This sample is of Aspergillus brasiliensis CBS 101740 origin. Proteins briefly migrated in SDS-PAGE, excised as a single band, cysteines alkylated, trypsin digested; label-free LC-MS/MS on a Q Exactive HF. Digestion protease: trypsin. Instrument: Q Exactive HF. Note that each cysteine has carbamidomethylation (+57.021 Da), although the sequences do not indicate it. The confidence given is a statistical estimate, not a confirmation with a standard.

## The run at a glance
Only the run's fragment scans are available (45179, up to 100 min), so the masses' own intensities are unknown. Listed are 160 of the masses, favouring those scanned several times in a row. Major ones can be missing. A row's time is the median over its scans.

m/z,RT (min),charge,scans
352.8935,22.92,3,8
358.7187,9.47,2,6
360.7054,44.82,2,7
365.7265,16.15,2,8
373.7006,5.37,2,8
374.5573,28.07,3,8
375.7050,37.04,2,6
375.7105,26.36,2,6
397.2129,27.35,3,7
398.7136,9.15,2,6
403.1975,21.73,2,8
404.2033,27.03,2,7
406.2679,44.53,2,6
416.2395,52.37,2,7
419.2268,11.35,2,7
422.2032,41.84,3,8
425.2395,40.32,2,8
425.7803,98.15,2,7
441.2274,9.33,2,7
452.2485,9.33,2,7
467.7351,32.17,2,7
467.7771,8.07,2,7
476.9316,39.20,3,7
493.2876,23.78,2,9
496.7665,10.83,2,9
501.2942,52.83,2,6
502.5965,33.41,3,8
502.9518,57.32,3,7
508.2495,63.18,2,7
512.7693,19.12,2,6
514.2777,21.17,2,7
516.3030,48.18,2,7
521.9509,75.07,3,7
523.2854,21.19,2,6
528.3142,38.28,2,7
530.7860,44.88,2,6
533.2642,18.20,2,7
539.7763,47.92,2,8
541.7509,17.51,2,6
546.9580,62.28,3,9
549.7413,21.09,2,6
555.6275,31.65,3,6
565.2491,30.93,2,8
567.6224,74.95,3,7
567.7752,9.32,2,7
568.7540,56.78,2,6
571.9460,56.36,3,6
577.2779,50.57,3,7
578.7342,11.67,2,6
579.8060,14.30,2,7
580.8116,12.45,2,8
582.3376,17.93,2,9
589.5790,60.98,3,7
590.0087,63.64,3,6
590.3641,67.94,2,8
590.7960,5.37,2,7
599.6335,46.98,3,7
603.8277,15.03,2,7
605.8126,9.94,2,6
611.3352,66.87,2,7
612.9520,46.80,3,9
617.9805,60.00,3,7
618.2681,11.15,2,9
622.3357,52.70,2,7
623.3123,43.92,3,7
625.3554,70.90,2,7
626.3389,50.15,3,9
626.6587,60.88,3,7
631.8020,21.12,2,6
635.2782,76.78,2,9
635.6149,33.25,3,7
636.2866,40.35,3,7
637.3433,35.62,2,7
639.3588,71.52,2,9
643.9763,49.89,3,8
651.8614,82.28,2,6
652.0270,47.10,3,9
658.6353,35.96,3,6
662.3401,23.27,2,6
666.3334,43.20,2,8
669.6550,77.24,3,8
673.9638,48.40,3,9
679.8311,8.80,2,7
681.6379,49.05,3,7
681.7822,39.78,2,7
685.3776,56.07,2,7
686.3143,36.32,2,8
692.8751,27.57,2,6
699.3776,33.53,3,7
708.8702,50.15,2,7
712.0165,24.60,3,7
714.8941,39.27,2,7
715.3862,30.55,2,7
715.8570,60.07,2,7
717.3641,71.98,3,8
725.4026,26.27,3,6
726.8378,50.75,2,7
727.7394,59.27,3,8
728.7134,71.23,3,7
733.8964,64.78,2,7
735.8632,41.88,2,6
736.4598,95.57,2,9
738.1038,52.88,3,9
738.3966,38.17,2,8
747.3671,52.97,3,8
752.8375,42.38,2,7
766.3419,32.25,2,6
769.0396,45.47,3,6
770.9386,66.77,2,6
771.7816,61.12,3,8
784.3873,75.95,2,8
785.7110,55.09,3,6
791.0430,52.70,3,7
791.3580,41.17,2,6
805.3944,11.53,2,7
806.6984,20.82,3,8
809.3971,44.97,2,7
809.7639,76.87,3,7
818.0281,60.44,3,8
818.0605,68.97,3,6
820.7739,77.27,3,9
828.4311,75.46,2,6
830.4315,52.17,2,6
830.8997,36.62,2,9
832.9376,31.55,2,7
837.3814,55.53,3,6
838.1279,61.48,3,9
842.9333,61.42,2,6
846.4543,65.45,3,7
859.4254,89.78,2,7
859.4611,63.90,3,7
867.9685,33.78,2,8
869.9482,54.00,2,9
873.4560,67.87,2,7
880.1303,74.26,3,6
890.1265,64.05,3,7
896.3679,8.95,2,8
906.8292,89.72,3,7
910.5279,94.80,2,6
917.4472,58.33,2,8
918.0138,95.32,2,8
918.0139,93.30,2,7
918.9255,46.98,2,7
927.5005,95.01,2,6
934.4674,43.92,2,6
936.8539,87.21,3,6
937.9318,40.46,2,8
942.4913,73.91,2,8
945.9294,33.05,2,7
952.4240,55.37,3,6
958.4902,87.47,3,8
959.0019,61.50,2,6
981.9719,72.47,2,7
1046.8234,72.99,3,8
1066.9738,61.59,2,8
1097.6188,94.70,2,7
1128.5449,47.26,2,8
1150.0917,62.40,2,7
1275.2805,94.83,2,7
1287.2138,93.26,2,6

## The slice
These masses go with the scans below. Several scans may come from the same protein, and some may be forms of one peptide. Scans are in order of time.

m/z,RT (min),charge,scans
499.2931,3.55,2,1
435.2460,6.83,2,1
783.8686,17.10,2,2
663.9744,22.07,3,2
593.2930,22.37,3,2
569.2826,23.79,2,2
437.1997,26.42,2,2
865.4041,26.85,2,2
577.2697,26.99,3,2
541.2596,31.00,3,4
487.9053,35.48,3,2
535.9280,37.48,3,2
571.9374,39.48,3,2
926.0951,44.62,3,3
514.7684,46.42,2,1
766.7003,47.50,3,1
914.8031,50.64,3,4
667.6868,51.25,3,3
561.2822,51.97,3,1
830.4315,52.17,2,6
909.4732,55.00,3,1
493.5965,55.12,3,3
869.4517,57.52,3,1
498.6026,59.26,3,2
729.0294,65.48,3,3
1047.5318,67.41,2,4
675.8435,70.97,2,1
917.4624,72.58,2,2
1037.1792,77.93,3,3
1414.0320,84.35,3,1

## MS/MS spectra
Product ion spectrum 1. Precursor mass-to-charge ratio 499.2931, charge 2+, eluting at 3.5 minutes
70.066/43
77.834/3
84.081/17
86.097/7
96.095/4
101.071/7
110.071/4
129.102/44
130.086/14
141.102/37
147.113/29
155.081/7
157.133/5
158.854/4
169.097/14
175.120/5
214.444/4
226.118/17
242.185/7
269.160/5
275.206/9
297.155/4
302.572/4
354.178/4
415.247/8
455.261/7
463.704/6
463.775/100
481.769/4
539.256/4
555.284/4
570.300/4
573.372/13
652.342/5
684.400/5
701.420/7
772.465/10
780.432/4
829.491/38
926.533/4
Suggested sequence: APGAQGQLKK
How sure: 99%
Next best: -
Annotation: y9^2 at 463.775 | y1-18 at 129.102 | imm P at 70.066 | y8 at 829.491 | a2 at 141.102 | y1 at 147.113 | imm K-17 at 84.081 | b3 at 226.118 | b2 at 169.097 | y1-17 at 130.086 | y5 at 573.372 | y7 at 772.465 | y2 at 275.206 | y8^2 at 415.247 | y9-17^2 at 455.261 | y6 at 701.420 | internal PG at 155.081 | imm L/I at 86.097 | internal LK at 242.185 | imm Q at 101.071 | a4 at 269.160 | y6-17 at 684.400 | internal PGAQGQ at 539.256 | internal PGAQ at 354.178 | b4 at 297.155 | y9 at 926.533

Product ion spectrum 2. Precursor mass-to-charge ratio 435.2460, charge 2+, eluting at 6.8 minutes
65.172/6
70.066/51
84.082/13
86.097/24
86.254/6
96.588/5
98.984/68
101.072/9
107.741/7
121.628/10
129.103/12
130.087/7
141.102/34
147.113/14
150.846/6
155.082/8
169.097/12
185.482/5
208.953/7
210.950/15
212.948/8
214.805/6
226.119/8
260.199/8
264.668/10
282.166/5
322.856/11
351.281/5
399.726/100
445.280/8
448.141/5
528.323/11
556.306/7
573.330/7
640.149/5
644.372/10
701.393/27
Against scan 1, this peptide measures about 128.09 Da lighter. The peaks in common include scan 1's b2, b3 and y1. Shifted by that mass, divided by the ion's charge: scan 1's y5 to 445.280 (y4 here), y6 to 573.330 (y5 here), y7 to 644.372 (y6 here), y8 to 701.393 (y7 here), y9^2 to 399.726 (y8^2 here).
Suggested sequence: APGAQGQLK
How sure: 99%
Next best: -
Annotation: y8^2 at 399.726 | imm P at 70.066 | a2 at 141.102 | y7 at 701.393 | imm L/I at 86.097 | y1 at 147.113 | imm K-17 at 84.082 | y1-18 at 129.103 | b2 at 169.097 | y6 at 644.372 | imm Q at 101.072 | y2 at 260.199 | b3 at 226.119 | y4 at 445.280 | internal PG at 155.082 | y5-17 at 556.306 | y5 at 573.330 | y1-17 at 130.087

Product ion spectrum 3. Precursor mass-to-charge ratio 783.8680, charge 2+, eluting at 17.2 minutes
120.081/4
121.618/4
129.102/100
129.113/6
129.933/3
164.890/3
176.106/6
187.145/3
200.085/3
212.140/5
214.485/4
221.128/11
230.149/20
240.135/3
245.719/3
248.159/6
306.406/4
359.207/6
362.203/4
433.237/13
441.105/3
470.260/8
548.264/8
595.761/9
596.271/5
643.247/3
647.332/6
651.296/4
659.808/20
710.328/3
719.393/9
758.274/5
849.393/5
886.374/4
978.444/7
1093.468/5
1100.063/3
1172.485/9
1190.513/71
Suggested sequence: FTKPDESDVDANTK
How sure: 99%
Next best: -
Annotation: y1-18 at 129.102 | y11 at 1190.513 | y12^2 at 659.808 | y2-18 at 230.149 | y4 at 433.237 | a2 at 221.128 | y11^2 at 595.761 | y5 at 548.264 | y9 at 978.444 | b3-18 at 359.207 | y2 at 248.159 | y6 at 647.332 | y8 at 849.393 | y10 at 1093.468 | y3 at 362.203 | imm F at 120.081 | y13^2 at 710.328

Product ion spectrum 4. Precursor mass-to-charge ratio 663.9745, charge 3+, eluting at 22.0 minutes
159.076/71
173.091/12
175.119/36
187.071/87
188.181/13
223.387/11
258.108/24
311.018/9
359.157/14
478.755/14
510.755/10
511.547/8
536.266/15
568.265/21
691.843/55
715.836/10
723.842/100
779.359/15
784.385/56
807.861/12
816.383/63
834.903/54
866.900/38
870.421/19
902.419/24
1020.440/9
Suggested sequence: DAATGQPVDDRHYIM[Oxidation]ER
How sure: 90%
Next best: -
Annotation: y11^2 at 723.842 | b2 at 187.071 | a2 at 159.076 | y13^2 at 816.383 | y13-64^2 at 784.385 | y11-64^2 at 691.843 | y14-64^2 at 834.903 | y14^2 at 866.900 | y1 at 175.119 | b3 at 258.108 | y15^2 at 902.419 | y8^2 at 568.265 | y15-64^2 at 870.421 | y12-17^2 at 779.359 | y8-64^2 at 536.266 | y7-64^2 at 478.755 | b4 at 359.157 | y13-17^2 at 807.861 | internal AT at 173.091 | y7^2 at 510.755

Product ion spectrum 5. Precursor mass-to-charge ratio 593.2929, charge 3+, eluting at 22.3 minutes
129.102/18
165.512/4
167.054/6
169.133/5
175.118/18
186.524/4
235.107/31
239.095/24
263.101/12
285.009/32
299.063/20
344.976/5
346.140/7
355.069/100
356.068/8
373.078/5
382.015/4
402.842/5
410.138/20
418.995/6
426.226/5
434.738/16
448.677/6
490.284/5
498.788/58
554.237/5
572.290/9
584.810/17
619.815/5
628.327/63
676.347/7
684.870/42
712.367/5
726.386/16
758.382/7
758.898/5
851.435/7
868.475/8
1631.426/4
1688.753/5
Suggested sequence: DFM[Oxidation]LSGDKPPNAASRR
How sure: 90%
Next best: -
Annotation: y12^2 at 628.327 | y9^2 at 498.788 | y13^2 at 684.870 | a2 at 235.107 | b3 at 410.138 | y1 at 175.118 | y11^2 at 584.810 | y14-64^2 at 726.386 | y8^2 at 434.738 | b2 at 263.101 | y8 at 868.475 | y14^2 at 758.382 | y13-17^2 at 676.347 | b3-64 at 346.140 | y8-17 at 851.435 | y8-17^2 at 426.226 | y12-17^2 at 619.815

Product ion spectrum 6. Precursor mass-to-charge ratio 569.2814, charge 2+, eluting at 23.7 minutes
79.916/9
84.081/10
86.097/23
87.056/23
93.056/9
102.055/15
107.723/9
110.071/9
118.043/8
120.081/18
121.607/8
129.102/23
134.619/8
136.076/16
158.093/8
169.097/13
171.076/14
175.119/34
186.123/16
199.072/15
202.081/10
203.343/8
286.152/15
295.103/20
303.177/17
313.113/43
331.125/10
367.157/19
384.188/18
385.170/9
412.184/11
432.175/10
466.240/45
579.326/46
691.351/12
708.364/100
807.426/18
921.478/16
Suggested sequence: ESNVELYQR
How sure: 99%
Next best: -
Annotation: y5 at 708.364 | y4 at 579.326 | y3 at 466.240 | b3-18 at 313.113 | y1 at 175.119 | imm N at 87.056 | imm L/I at 86.097 | y2 at 303.177 | y7 at 921.478 | imm Y at 136.076 | b2-18 at 199.072 | a1 at 102.055 | y2-17 at 286.152 | b4-18 at 412.184 | internal SN at 202.081 | b3 at 331.125 | y1-17 at 158.093

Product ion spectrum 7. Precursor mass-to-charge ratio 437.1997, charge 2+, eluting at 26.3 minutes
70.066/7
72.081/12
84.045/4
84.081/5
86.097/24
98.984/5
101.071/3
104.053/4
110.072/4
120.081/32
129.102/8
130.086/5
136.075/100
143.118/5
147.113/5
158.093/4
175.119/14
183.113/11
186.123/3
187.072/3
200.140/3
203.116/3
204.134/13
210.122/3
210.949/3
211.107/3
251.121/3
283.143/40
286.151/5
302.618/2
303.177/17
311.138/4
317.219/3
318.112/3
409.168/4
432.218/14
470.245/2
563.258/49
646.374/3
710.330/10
Suggested sequence: YFMEGAR
How sure: 99%
Next best: -
Annotation: imm Y at 136.075 | y5 at 563.258 | a2 at 283.143 | imm F at 120.081 | y3 at 303.177 | y1 at 175.119 | y4 at 432.218 | y6 at 710.330 | y3-17 at 286.151 | b2 at 311.138 | y1-17 at 158.093 | imm E-18 at 84.045 | imm M at 104.053 | internal MEG at 318.112 | internal EG at 187.072

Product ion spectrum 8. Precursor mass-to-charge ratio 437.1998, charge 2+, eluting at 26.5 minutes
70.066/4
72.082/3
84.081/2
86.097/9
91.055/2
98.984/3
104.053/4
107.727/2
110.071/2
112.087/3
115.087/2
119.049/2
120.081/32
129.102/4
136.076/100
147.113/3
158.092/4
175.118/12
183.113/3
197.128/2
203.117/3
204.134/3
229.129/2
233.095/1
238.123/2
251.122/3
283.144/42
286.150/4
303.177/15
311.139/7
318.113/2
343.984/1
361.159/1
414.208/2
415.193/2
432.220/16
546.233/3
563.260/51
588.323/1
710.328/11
Same precursor as scan 7 and at about the same time. Shared peaks include that scan's b2, y1, y3, y4, y5 and y6.
Suggested sequence: YFMEGAR
How sure: 99%
Next best: -
Annotation: imm Y at 136.076 | y5 at 563.260 | a2 at 283.144 | imm F at 120.081 | y4 at 432.220 | y3 at 303.177 | y1 at 175.118 | y6 at 710.328 | b2 at 311.139 | y1-17 at 158.092 | imm M at 104.053 | y3-17 at 286.150 | imm R-17 at 112.087 | y5-17 at 546.233 | y2-17 at 229.129 | y4-18 at 414.208 | internal MEG at 318.113 | y4-17 at 415.193

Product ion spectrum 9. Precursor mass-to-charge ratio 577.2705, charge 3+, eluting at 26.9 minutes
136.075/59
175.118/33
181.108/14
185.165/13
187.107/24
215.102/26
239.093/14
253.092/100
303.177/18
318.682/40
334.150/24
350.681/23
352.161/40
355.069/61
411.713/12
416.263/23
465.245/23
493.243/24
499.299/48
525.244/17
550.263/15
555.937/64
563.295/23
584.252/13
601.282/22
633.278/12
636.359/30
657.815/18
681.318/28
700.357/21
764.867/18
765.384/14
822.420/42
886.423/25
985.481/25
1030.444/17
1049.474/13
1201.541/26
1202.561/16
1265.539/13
Suggested sequence: HDVLSEYGEHM[Oxidation]IQR
How sure: 99%
Next best: -
Annotation: b2 at 253.092 | precursor-64^3 at 555.937 | imm Y at 136.075 | y4-64 at 499.299 | y7-64 at 822.420 | y5-64^2 at 318.682 | b3 at 352.161 | y1 at 175.118 | y5-64 at 636.359 | b6 at 681.318 | internal DV at 215.102 | y8-64 at 985.481 | y7 at 886.423 | b3-18 at 334.150 | y12^3 at 493.243 | internal DV-28 at 187.107 | y4 at 563.295 | y3 at 416.263 | b4 at 465.245 | y5^2 at 350.681 | y10-64^2 at 601.282 | y5 at 700.357 | y2 at 303.177 | b9 at 1030.444 | y8^2 at 525.244 | y10 at 1265.539 | y8 at 1049.474 | b10^2 at 584.252 | y10^2 at 633.278

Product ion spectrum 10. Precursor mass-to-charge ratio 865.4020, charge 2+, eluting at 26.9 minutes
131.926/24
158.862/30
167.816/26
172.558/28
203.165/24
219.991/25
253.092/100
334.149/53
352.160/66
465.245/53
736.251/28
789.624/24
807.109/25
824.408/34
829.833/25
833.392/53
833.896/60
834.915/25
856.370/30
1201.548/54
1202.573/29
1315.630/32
The same neutral mass as scan 9, at another charge and at about the same time. Shared peaks include scan 9's b2, b3 and b4.
Suggested sequence: HDVLSEYGEHM[Oxidation]IQR
How sure: 60%
Next best: -
Annotation: b2 at 253.092 | b3 at 352.160 | b3-18 at 334.149 | b4 at 465.245

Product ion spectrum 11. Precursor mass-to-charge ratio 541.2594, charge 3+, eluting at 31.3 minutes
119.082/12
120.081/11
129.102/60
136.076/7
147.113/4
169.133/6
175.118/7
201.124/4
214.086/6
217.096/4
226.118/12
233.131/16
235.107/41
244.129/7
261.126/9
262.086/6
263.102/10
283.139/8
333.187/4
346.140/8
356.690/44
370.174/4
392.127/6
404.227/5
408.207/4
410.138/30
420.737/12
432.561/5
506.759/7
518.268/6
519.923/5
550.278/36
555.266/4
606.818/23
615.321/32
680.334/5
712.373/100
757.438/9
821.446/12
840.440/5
Against scan 5, this peptide measures about 156.10 Da lighter. Recurring here: that scan's b2, b3 and y1. Shifted by that mass, divided by the ion's charge: that scan's y8 to 712.373 (y7 here), y8^2 to 356.690 (y7^2 here), y9^2 to 420.737 (y8^2 here), y11^2 to 506.759 (y10^2 here), y12^2 to 550.278 (y11^2 here).
Suggested sequence: DFM[Oxidation]LSGDKPPNAASR
How sure: 99%
Next best: -
Annotation: y7 at 712.373 | y7^2 at 356.690 | a2 at 235.107 | y11^2 at 550.278 | y6 at 615.321 | b3 at 410.138 | y12^2 at 606.818 | internal M[Oxidation]L-28 at 233.131 | y8^2 at 420.737 | imm F at 120.081 | b2 at 263.102 | internal M[Oxidation]L at 261.126 | b3-64 at 346.140 | internal PNA at 283.139 | internal DK at 244.129 | y1 at 175.118 | y10^2 at 506.759 | y5 at 518.268 | b3-18 at 392.127 | y4 at 404.227 | y13^2 at 680.334 | precursor-64^3 at 519.923 | internal LS at 201.124 | y3 at 333.187

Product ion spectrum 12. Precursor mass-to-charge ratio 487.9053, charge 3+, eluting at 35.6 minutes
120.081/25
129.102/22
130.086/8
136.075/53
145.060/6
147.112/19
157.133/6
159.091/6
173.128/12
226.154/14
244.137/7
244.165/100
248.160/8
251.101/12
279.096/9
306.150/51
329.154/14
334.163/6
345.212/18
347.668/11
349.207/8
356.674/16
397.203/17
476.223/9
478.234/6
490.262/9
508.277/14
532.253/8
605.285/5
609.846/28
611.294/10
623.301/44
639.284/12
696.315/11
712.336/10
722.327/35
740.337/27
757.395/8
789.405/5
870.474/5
Suggested sequence: GDRFYTVDYTPK
How sure: 99%
Next best: -
Annotation: y2 at 244.165 | imm Y at 136.075 | y5 at 623.301 | b6-18 at 722.327 | b6 at 740.337 | imm F at 120.081 | y1-18 at 129.102 | y1 at 147.112 | y3 at 345.212 | y4 at 508.277 | b3 at 329.154 | y2-18 at 226.154 | b5 at 639.284 | internal DY-28 at 251.101 | a6 at 712.336 | a5 at 611.294 | y4-18 at 490.262 | b4 at 476.223 | internal DY at 279.096 | y1-17 at 130.086 | a2 at 145.060 | y5-18 at 605.285

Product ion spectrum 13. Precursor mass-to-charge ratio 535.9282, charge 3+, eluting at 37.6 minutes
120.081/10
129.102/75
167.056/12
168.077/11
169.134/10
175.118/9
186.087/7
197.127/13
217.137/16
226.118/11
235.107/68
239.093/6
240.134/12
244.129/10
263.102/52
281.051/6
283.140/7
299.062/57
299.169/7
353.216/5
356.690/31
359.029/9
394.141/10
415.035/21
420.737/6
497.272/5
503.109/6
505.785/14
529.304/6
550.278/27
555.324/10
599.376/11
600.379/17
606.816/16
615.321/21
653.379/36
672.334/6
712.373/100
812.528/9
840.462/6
Against scan 11, this peptide measures about 15.99 Da lighter. Shared peaks include that scan's b2, y1, y6, y7, y7^2, y8^2, y11^2 and y12^2. Moved by the same mass, divided by the ion's charge: scan 11's b3 to 394.141, y13^2 to 672.334.
Suggested sequence: DFMLSGDKPPNAASR
How sure: 99%
Next best: -
Annotation: y7 at 712.373 | a2 at 235.107 | b2 at 263.102 | y7^2 at 356.690 | y11^2 at 550.278 | y6 at 615.321 | y12^2 at 606.816 | b3 at 394.141 | imm F at 120.081 | internal DK at 244.129 | y1 at 175.118 | internal NA at 186.087 | internal PNA at 283.140 | y8 at 840.462 | y8^2 at 420.737 | y13^2 at 672.334

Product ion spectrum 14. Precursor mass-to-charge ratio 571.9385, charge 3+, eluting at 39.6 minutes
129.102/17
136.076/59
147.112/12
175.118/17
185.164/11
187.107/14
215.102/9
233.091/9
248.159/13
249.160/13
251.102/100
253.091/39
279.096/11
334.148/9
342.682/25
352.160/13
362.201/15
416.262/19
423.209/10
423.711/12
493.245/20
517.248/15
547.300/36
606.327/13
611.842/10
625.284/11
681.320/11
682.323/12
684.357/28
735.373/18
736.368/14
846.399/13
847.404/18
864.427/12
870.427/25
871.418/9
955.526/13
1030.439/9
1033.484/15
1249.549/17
Compared with scan 9, this peptide measures about 16.00 Da lighter. Recurring here: that scan's b2, b3, b6, b9, y1 and y3. Moved by the same mass, divided by the ion's charge: that scan's y4 to 547.300, y5 to 684.357, y5^2 to 342.682, y7 to 870.427, y8 to 1033.484.
Suggested sequence: HDVLSEYGEHMIQR
How sure: 99%
Next best: -
Annotation: imm Y at 136.076 | b2 at 253.091 | y4 at 547.300 | y5 at 684.357 | y5^2 at 342.682 | y7 at 870.427 | y3 at 416.262 | y1 at 175.118 | y10 at 1249.549 | y8 at 1033.484 | y8^2 at 517.248 | internal DV-28 at 187.107 | b3 at 352.160 | y10^2 at 625.284 | b6 at 681.320 | internal DV at 215.102 | b9 at 1030.439 | b3-18 at 334.148

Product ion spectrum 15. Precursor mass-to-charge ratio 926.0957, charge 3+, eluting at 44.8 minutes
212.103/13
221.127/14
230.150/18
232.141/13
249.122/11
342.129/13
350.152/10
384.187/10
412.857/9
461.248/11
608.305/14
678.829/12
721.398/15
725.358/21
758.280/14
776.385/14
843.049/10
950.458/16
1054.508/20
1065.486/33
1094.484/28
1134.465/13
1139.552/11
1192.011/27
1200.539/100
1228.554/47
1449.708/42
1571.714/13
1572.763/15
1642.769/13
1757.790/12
Relative to scan 3, the neutral mass is about 1209.54 Da heavier. Moved by the same mass, divided by the ion's charge: that scan's y3 to 1571.714 (y13 here), y4 to 1642.769 (y14 here), y5 to 1757.790 (y15 here), y11^2 to 1200.539 (y21^2 here).
Suggested sequence: FTKPDESDVDANTKYDNDLFQTGR
How sure: 99%
Next best: -
Annotation: y21^2 at 1200.539 | y10 at 1228.554 | y9 at 1065.486 | y19^2 at 1094.484 | y21-17^2 at 1192.011 | internal TK at 230.150 | y8 at 950.458 | y6 at 721.398 | y5 at 608.305 | a2 at 221.127 | y14 at 1642.769 | y2 at 232.141 | y13 at 1571.714 | internal PDE at 342.129 | y11^2 at 678.829 | y15 at 1757.790 | y4 at 461.248 | b2 at 249.122

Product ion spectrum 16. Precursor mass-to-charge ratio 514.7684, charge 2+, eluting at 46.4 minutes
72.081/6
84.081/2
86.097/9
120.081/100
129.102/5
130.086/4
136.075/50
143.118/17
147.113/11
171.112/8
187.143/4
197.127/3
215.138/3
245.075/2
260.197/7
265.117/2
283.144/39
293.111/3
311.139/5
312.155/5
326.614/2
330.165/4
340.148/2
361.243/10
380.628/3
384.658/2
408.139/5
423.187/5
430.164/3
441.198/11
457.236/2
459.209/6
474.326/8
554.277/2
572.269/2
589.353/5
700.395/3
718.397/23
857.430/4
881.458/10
Suggested sequence: FYEDITIK
How sure: 99%
Next best: -
Annotation: imm F at 120.081 | imm Y at 136.075 | a2 at 283.144 | y6 at 718.397 | y1 at 147.113 | y7 at 881.458 | y3 at 361.243 | imm L/I at 86.097 | y4 at 474.326 | y2 at 260.197 | internal EDIT at 459.209 | b2 at 311.139 | y1-18 at 129.102 | internal DIT-18 at 312.155 | internal YED at 408.139 | y5 at 589.353 | y1-17 at 130.086 | internal DIT at 330.165 | internal IT-28 at 187.143 | internal IT at 215.138 | internal IT-18 at 197.127 | y6-18 at 700.395 | internal YE at 293.111 | internal ED at 245.075 | imm K-17 at 84.081 | internal YE-28 at 265.117

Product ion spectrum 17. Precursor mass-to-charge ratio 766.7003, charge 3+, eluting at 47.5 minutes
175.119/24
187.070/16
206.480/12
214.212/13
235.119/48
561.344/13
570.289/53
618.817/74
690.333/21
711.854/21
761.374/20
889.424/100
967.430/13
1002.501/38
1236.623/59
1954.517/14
Suggested sequence: ADGSGNNFLWPHIGAAGSHYAR
How sure: 90%
Next best: -
Annotation: y9 at 889.424 | y12^2 at 618.817 | y12 at 1236.623 | y11^2 at 570.289 | internal PH at 235.119 | y10 at 1002.501 | y1 at 175.119 | y6 at 690.333 | y13^2 at 711.854 | y7 at 761.374 | b2 at 187.070

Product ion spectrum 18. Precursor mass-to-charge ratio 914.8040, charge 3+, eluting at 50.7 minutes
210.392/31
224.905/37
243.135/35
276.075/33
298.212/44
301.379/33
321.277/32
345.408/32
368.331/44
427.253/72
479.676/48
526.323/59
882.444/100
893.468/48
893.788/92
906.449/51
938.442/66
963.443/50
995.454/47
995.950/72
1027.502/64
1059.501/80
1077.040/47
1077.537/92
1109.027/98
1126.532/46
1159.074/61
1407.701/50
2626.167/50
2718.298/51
Suggested sequence: ALLEVVKDAATGQPVDDRHYIM[Oxidation]ER
How sure: 40%
Next best: -
Annotation: y19^2 at 1109.027 | y19-64^2 iso1 at 1077.537 | y18^2 at 1059.501 | y17^2 iso1 at 995.950 | b4 at 427.253 | y18-64^2 at 1027.502 | b5 at 526.323 | precursor-64^3 at 893.468 | y17^2 at 995.454 | y19-64^2 at 1077.040 | b3 at 298.212

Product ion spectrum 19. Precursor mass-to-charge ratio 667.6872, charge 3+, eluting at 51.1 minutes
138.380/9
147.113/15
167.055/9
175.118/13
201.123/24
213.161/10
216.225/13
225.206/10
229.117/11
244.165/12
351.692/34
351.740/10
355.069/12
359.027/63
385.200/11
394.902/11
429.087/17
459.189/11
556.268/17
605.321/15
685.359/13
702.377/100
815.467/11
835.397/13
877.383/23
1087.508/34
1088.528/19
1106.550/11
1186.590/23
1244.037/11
Suggested sequence: GDSVYAHFPLVIPSENKK
How sure: 90%
Next best: -
Annotation: y6 at 702.377 | y6^2 at 351.692 | b11 at 1186.590 | b8 at 877.383 | y1 at 147.113 | y5 at 605.321 | y7 at 815.467 | internal LV at 213.161

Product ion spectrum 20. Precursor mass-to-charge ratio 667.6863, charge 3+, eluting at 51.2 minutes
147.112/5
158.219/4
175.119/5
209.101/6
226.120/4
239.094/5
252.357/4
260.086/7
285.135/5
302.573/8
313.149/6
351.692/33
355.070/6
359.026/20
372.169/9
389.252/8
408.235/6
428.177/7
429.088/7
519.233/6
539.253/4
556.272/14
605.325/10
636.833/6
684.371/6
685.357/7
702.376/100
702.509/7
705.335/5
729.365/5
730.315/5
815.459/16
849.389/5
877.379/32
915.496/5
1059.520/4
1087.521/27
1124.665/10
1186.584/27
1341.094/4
Same precursor as scan 19 and at about the same time. The peaks in common include scan 19's b8, b11, y1, y5, y6, y6^2 and y7.
Suggested sequence: GDSVYAHFPLVIPSENKK
How sure: 99%
Next best: -
Annotation: y6 at 702.376 | y6^2 at 351.692 | b8 at 877.379 | b11 at 1186.584 | b10 at 1087.521 | y7 at 815.459 | internal PSENK at 556.272 | y5 at 605.325 | y10 at 1124.665 | internal YAH at 372.169 | y3 at 389.252 | b3 at 260.086 | y6-17 at 685.357 | internal PSEN at 428.177 | y7^2 at 408.235 | internal YAHF at 519.233 | internal AH at 209.101 | y6-18 at 684.371 | y1 at 147.112 | internal HF at 285.135 | b7 at 730.315 | a8 at 849.389 | a10 at 1059.520

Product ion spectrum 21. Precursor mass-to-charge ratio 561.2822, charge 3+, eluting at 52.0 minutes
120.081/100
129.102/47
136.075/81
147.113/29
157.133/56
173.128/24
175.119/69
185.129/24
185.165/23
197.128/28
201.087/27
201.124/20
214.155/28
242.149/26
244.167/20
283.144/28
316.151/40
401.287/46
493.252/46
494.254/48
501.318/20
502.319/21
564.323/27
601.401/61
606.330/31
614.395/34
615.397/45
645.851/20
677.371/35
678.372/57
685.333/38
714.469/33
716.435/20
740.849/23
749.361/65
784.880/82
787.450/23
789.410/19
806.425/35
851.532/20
Suggested sequence: LAQENTSEADSLLLR, carrying a sodium ion in place of a proton (+21.982 Da) at an undetermined site
How sure: 90%
Next best: -
Annotation: y14^2 at 784.880 | y1 at 175.119 | y13^2 at 749.361 | y5 at 601.401 | a2 at 157.133 | y3 at 401.287 | internal DSL at 316.151 | y12^2 at 685.333 | b2 at 185.129 | y13-17^2 at 740.849 | y6 at 716.435

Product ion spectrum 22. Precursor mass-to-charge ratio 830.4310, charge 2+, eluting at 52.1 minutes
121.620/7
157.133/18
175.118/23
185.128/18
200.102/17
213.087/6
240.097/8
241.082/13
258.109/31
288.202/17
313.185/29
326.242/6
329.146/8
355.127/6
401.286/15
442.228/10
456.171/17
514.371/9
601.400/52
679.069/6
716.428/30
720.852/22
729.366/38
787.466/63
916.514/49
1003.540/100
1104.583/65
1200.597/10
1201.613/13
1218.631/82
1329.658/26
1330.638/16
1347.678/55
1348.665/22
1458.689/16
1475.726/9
Against scan 21, this peptide measures about 21.98 Da lighter. Shared peaks include scan 21's b2, y1, y3, y5 and y6.
Suggested sequence: LAQENTSEADSLLLR
How sure: 99%
Next best: -
Annotation: y9 at 1003.540 | y11 at 1218.631 | y10 at 1104.583 | y7 at 787.466 | y12 at 1347.678 | y5 at 601.400 | y8 at 916.514 | y13-18^2 at 729.366 | internal QE at 258.109 | y6 at 716.428 | b3 at 313.185 | y12-18 at 1329.658 | y1 at 175.118 | b2 at 185.128 | a2 at 157.133 | y2 at 288.202 | internal AQ at 200.102 | y12-17 at 1330.638 | y13-17 at 1458.689 | y3 at 401.286 | y11-17 at 1201.613 | b4 at 442.228 | y13 at 1475.726 | y4 at 514.371 | internal QE-18 at 240.097 | internal AQE at 329.146

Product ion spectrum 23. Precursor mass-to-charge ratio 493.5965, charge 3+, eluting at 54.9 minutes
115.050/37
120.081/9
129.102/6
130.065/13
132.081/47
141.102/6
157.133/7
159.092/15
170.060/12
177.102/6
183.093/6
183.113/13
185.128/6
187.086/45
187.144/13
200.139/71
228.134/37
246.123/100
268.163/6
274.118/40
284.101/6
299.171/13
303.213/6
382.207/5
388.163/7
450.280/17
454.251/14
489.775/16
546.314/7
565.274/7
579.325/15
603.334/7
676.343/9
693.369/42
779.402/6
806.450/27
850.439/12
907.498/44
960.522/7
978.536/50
Suggested sequence: SWNLATLNEFRK
How sure: 99%
Next best: -
Annotation: a2 at 246.123 | internal NL-28 at 200.139 | y8 at 978.536 | y7 at 907.498 | y5 at 693.369 | b2 at 274.118 | internal NL at 228.134 | y6 at 806.450 | y3 at 450.280 | y8^2 at 489.775 | imm W at 159.092 | y4 at 579.325 | y7^2 at 454.251 | internal NLA at 299.171 | y5-17 at 676.343 | imm F at 120.081 | b3 at 388.163 | y10^2 at 603.334 | y9^2 at 546.314 | internal LA-28 at 157.133 | y8-18 at 960.522 | internal LA at 185.128 | y2 at 303.213 | y1-18 at 129.102

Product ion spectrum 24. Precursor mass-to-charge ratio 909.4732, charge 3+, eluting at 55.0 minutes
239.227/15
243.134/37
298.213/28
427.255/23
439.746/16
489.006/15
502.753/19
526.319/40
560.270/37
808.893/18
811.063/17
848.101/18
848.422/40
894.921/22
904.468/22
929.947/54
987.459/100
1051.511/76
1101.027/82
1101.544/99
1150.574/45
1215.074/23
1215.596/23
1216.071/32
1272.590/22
Suggested sequence: ALLEVVKDAATGQPVDDRHYIMER
How sure: 90%
Next best: -
Annotation: y17^2 at 987.459 | y8-18 at 1101.544 | y19^2 at 1101.027 | y18^2 at 1051.511 | y16^2 at 929.947 | y20^2 at 1150.574 | b5 at 526.319 | y6 at 848.422 | y8^2 at 560.270 | internal LE at 243.134 | b3 at 298.213 | b4 at 427.255 | y21^2 at 1215.074 | y7^2 at 502.753

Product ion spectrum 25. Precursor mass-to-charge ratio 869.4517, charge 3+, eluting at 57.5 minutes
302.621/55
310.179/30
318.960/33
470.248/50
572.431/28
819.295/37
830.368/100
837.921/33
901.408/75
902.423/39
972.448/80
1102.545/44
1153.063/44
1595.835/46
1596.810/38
Suggested sequence: STITTLAWHPNSVLLAAGSTDSHAR
How sure: 90%
Next best: -
Annotation: y8 at 830.368 | y10 at 972.448 | y9 at 901.408 | y4 at 470.248 | y16 at 1595.835 | y21^2 at 1102.545

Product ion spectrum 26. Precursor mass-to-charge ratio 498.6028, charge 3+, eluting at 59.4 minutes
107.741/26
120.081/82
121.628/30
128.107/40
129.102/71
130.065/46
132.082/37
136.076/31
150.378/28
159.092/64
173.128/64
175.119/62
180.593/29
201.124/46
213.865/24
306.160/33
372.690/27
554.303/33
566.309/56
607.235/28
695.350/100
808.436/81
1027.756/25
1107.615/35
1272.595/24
Suggested sequence: VTWGNKIEFLMR
How sure: 99%
Next best: -
Annotation: y5 at 695.350 | imm F at 120.081 | y6 at 808.436 | imm W at 159.092 | a2 at 173.128 | y1 at 175.119 | y4 at 566.309 | b2 at 201.124 | y9 at 1107.615 | y2 at 306.160 | y9^2 at 554.303

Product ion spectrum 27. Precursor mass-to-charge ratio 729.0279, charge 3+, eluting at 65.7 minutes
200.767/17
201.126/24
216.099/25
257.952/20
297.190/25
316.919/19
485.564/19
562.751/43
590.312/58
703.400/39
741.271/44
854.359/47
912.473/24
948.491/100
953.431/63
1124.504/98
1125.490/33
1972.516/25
Suggested sequence: [Acetyl]-SGTNDHSLVNGIGSTISQVEK
How sure: 90%
Next best: -
Annotation: y9 at 948.491 | b11 at 1124.504 | b9 at 953.431 | y5 at 590.312 | b8 at 854.359 | b7 at 741.271 | b11^2 at 562.751 | y6 at 703.400 | internal TN at 216.099

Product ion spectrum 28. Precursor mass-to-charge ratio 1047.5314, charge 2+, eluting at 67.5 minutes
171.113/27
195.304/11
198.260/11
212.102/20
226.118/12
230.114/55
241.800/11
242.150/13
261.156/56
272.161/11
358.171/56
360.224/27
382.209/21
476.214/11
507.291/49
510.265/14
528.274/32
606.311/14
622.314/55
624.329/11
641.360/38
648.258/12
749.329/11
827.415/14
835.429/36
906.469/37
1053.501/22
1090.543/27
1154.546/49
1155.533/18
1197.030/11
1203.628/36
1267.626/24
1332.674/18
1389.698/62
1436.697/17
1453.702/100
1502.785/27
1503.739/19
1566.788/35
Suggested sequence: AVTQQLGELTM[Oxidation]ANVDFVNK
How sure: 99%
Next best: -
Annotation: y13 at 1453.702 | y13-64 at 1389.698 | y2 at 261.156 | internal TQQ at 358.171 | internal TQ at 230.114 | y5 at 622.314 | y4 at 507.291 | y10 at 1154.546 | b6 at 641.360 | y8 at 906.469 | y11-64 at 1203.628 | y7 at 835.429 | y14 at 1566.788 | b5 at 528.274 | y10-64 at 1090.543 | b2 at 171.113 | y3 at 360.224 | y14-64 at 1502.785 | y11 at 1267.626 | y9 at 1053.501 | b4-18 at 382.209 | internal TQ-18 at 212.102 | y12-64 at 1332.674 | y13-17 at 1436.697 | b8 at 827.415 | b5-18 at 510.265 | internal QL at 242.150 | internal NVDF at 476.214 | b6-17 at 624.329 | b3 at 272.161

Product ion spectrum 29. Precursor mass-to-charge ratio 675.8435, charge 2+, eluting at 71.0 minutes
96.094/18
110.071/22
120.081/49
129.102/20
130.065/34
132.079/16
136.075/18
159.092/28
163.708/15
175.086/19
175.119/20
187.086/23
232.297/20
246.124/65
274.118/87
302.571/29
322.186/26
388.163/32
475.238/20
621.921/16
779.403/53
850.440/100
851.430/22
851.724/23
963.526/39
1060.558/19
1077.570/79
Relative to scan 23, the neutral mass is about 128.10 Da lighter. The peaks in common include that scan's b2 and b3. Shifted by that mass: that scan's y2 to 175.119 (y1 here), y3 to 322.186 (y2 here), y7 to 779.403 (y6 here), y8 to 850.440 (y7 here).
Suggested sequence: SWNLATLNEFR
How sure: 99%
Next best: -
Annotation: y7 at 850.440 | b2 at 274.118 | y9 at 1077.570 | a2 at 246.124 | y6 at 779.403 | imm F at 120.081 | y8 at 963.526 | b3 at 388.163 | imm W at 159.092 | y2 at 322.186 | y1 at 175.119

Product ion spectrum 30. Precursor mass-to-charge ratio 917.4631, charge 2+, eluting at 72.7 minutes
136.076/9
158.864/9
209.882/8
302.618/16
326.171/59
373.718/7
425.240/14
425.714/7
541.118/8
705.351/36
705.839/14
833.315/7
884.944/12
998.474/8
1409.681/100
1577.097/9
Suggested sequence: DPIVPGSGLCTNFTISR
How sure: 60%
Next best: -
Annotation: y13 at 1409.681 | b3 at 326.171 | y13^2 at 705.351 | b4 at 425.240 | y8 at 998.474

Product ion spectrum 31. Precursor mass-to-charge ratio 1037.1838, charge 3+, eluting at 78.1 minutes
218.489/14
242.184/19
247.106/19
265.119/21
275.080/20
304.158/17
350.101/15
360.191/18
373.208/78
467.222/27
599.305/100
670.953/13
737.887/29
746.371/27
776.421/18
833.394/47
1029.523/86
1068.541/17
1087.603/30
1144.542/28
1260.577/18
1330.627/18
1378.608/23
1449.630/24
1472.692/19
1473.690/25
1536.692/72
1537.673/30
Suggested sequence: YTLKPGQSVLCNLVSASM[Oxidation]DPVSFPEPEK
How sure: 90%
Next best: -
Annotation: y5 at 599.305 | y9 at 1029.523 | y3 at 373.208 | y14 at 1536.692 | y7 at 833.394 | b10 at 1087.603 | b13^2 at 737.887 | y10 at 1144.542 | y6 at 746.371 | b27-17^2 at 1473.690 | y13 at 1449.630 | y12 at 1378.608 | b2 at 265.119 | internal CN at 275.080 | b2-18 at 247.106 | y14-64 at 1472.692 | internal LK at 242.184 | b3-18 at 360.191 | internal SM[Oxidation]D at 350.101

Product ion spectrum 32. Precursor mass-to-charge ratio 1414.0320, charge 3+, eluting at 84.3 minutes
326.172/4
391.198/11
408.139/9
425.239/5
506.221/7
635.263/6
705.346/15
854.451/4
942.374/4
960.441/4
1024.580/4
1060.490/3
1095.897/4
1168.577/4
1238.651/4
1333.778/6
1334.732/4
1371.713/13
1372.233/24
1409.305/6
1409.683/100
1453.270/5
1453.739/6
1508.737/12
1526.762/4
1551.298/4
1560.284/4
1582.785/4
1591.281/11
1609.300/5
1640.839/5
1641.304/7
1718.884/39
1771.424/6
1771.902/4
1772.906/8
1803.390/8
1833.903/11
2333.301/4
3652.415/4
Suggested sequence: NLYDEPDLVEM[Oxidation]YPGIIVEATKDPIVPGSGLCTNFTISR
How sure: 90%
Next best: -
Annotation: y13 at 1409.683 | y16 at 1718.884 | y13^2 at 705.346 | y26^2 at 1371.713 | y14 at 1508.737 | y17 at 1833.903 | y29^2 at 1591.281 | b3 at 391.198 | internal YDE at 408.139 | y33^2 at 1803.390 | b4 at 506.221 | b5 at 635.263 | y30^2 at 1640.839 | y27^2 at 1453.270 | internal PDLV at 425.239 | y28^2 at 1526.762 | internal PDL at 326.172 | y29-17^2 at 1582.785 | y10 at 1168.577 | b8 at 960.441

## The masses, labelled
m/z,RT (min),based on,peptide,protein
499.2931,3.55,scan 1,APGAQGQLKK,linoleate 8R-lipoxygenase (A0A1L9UH05)
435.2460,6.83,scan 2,APGAQGQLK,linoleate 8R-lipoxygenase (A0A1L9UH05)
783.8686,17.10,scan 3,FTKPDESDVDANTK,linoleate 8R-lipoxygenase (A0A1L9UH05)
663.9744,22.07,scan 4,DAATGQPVDDRHYIM[Oxidation]ER,linoleate 8R-lipoxygenase (A0A1L9UH05)
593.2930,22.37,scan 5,DFM[Oxidation]LSGDKPPNAASRR,linoleate 8R-lipoxygenase (A0A1L9UH05)
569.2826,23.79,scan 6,ESNVELYQR,Actin-related protein 2/3 complex subunit (A0A1L9UGM6)
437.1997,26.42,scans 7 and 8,YFMEGAR,linoleate 8R-lipoxygenase (A0A1L9UH05)
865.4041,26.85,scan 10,HDVLSEYGEHM[Oxidation]IQR (uncertain),"linoleate 8R-lipoxygenase (A0A1L9UH05), if the peptide is right"
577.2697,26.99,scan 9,HDVLSEYGEHM[Oxidation]IQR,linoleate 8R-lipoxygenase (A0A1L9UH05)
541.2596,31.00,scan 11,DFM[Oxidation]LSGDKPPNAASR,linoleate 8R-lipoxygenase (A0A1L9UH05)
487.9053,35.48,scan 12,GDRFYTVDYTPK,linoleate 8R-lipoxygenase (A0A1L9UH05)
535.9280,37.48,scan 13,DFMLSGDKPPNAASR,linoleate 8R-lipoxygenase (A0A1L9UH05)
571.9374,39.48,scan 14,HDVLSEYGEHMIQR,linoleate 8R-lipoxygenase (A0A1L9UH05)
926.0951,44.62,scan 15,FTKPDESDVDANTKYDNDLFQTGR,linoleate 8R-lipoxygenase (A0A1L9UH05)
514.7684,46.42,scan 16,FYEDITIK,linoleate 8R-lipoxygenase (A0A1L9UH05)
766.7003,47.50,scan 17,ADGSGNNFLWPHIGAAGSHYAR,linoleate 8R-lipoxygenase (A0A1L9UH05)
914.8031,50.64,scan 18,ALLEVVKDAATGQPVDDRHYIM[Oxidation]ER (only a guess),"linoleate 8R-lipoxygenase (A0A1L9UH05), if the peptide is right"
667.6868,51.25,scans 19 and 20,GDSVYAHFPLVIPSENKK,linoleate 8R-lipoxygenase (A0A1L9UH05)
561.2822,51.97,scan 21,LAQENTSEADSLLLR + a sodium ion in place of a proton (+21.982 Da) (site open),linoleate 8R-lipoxygenase (A0A1L9UH05)
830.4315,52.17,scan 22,LAQENTSEADSLLLR,linoleate 8R-lipoxygenase (A0A1L9UH05)
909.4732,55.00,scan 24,ALLEVVKDAATGQPVDDRHYIMER,linoleate 8R-lipoxygenase (A0A1L9UH05)
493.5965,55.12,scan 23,SWNLATLNEFRK,linoleate 8R-lipoxygenase (A0A1L9UH05)
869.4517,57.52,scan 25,STITTLAWHPNSVLLAAGSTDSHAR,Actin-related protein 2/3 complex subunit (A0A1L9UGM6)
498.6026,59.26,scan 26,VTWGNKIEFLMR,linoleate 8R-lipoxygenase (A0A1L9UH05)
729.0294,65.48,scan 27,[Acetyl]-SGTNDHSLVNGIGSTISQVEK,linoleate 8R-lipoxygenase (A0A1L9UH05)
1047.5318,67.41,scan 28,AVTQQLGELTM[Oxidation]ANVDFVNK,linoleate 8R-lipoxygenase (A0A1L9UH05)
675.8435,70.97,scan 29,SWNLATLNEFR,linoleate 8R-lipoxygenase (A0A1L9UH05)
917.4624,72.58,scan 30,DPIVPGSGLCTNFTISR (uncertain),"linoleate 8R-lipoxygenase (A0A1L9UH05), if the peptide is right"
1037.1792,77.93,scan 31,YTLKPGQSVLCNLVSASM[Oxidation]DPVSFPEPEK,linoleate 8R-lipoxygenase (A0A1L9UH05)
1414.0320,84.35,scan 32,NLYDEPDLVEM[Oxidation]YPGIIVEATKDPIVPGSGLCTNFTISR,linoleate 8R-lipoxygenase (A0A1L9UH05)

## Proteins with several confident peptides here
- Scans 1, 2, 3, 4, 5, 7, 8, 9, 11, 12, 13, 14, 15, 16, 17, 19, 20, 21, 22, 23, 24, 26, 27, 28, 29, 31 and 32: 22 peptides of linoleate 8R-lipoxygenase (ASPBRDRAFT_127895, A0A1L9UH05). These scans cover residues 2-22, 63-86, 133-154, 289-312, 483-494, 519-556, 568-579, 615-632, 675-686, 695-710, 728-735, 817-835, 849-862, 915-936, 960-987 and 1033-1042 of its 1081 residues. Scans 10, 18 and 30 may belong here too.
- Scans 6 and 25: 2 peptides of Actin-related protein 2/3 complex subunit (ASPBRDRAFT_128245, A0A1L9UGM6). These scans cover residues 31-39 and 145-169 of its 363 residues.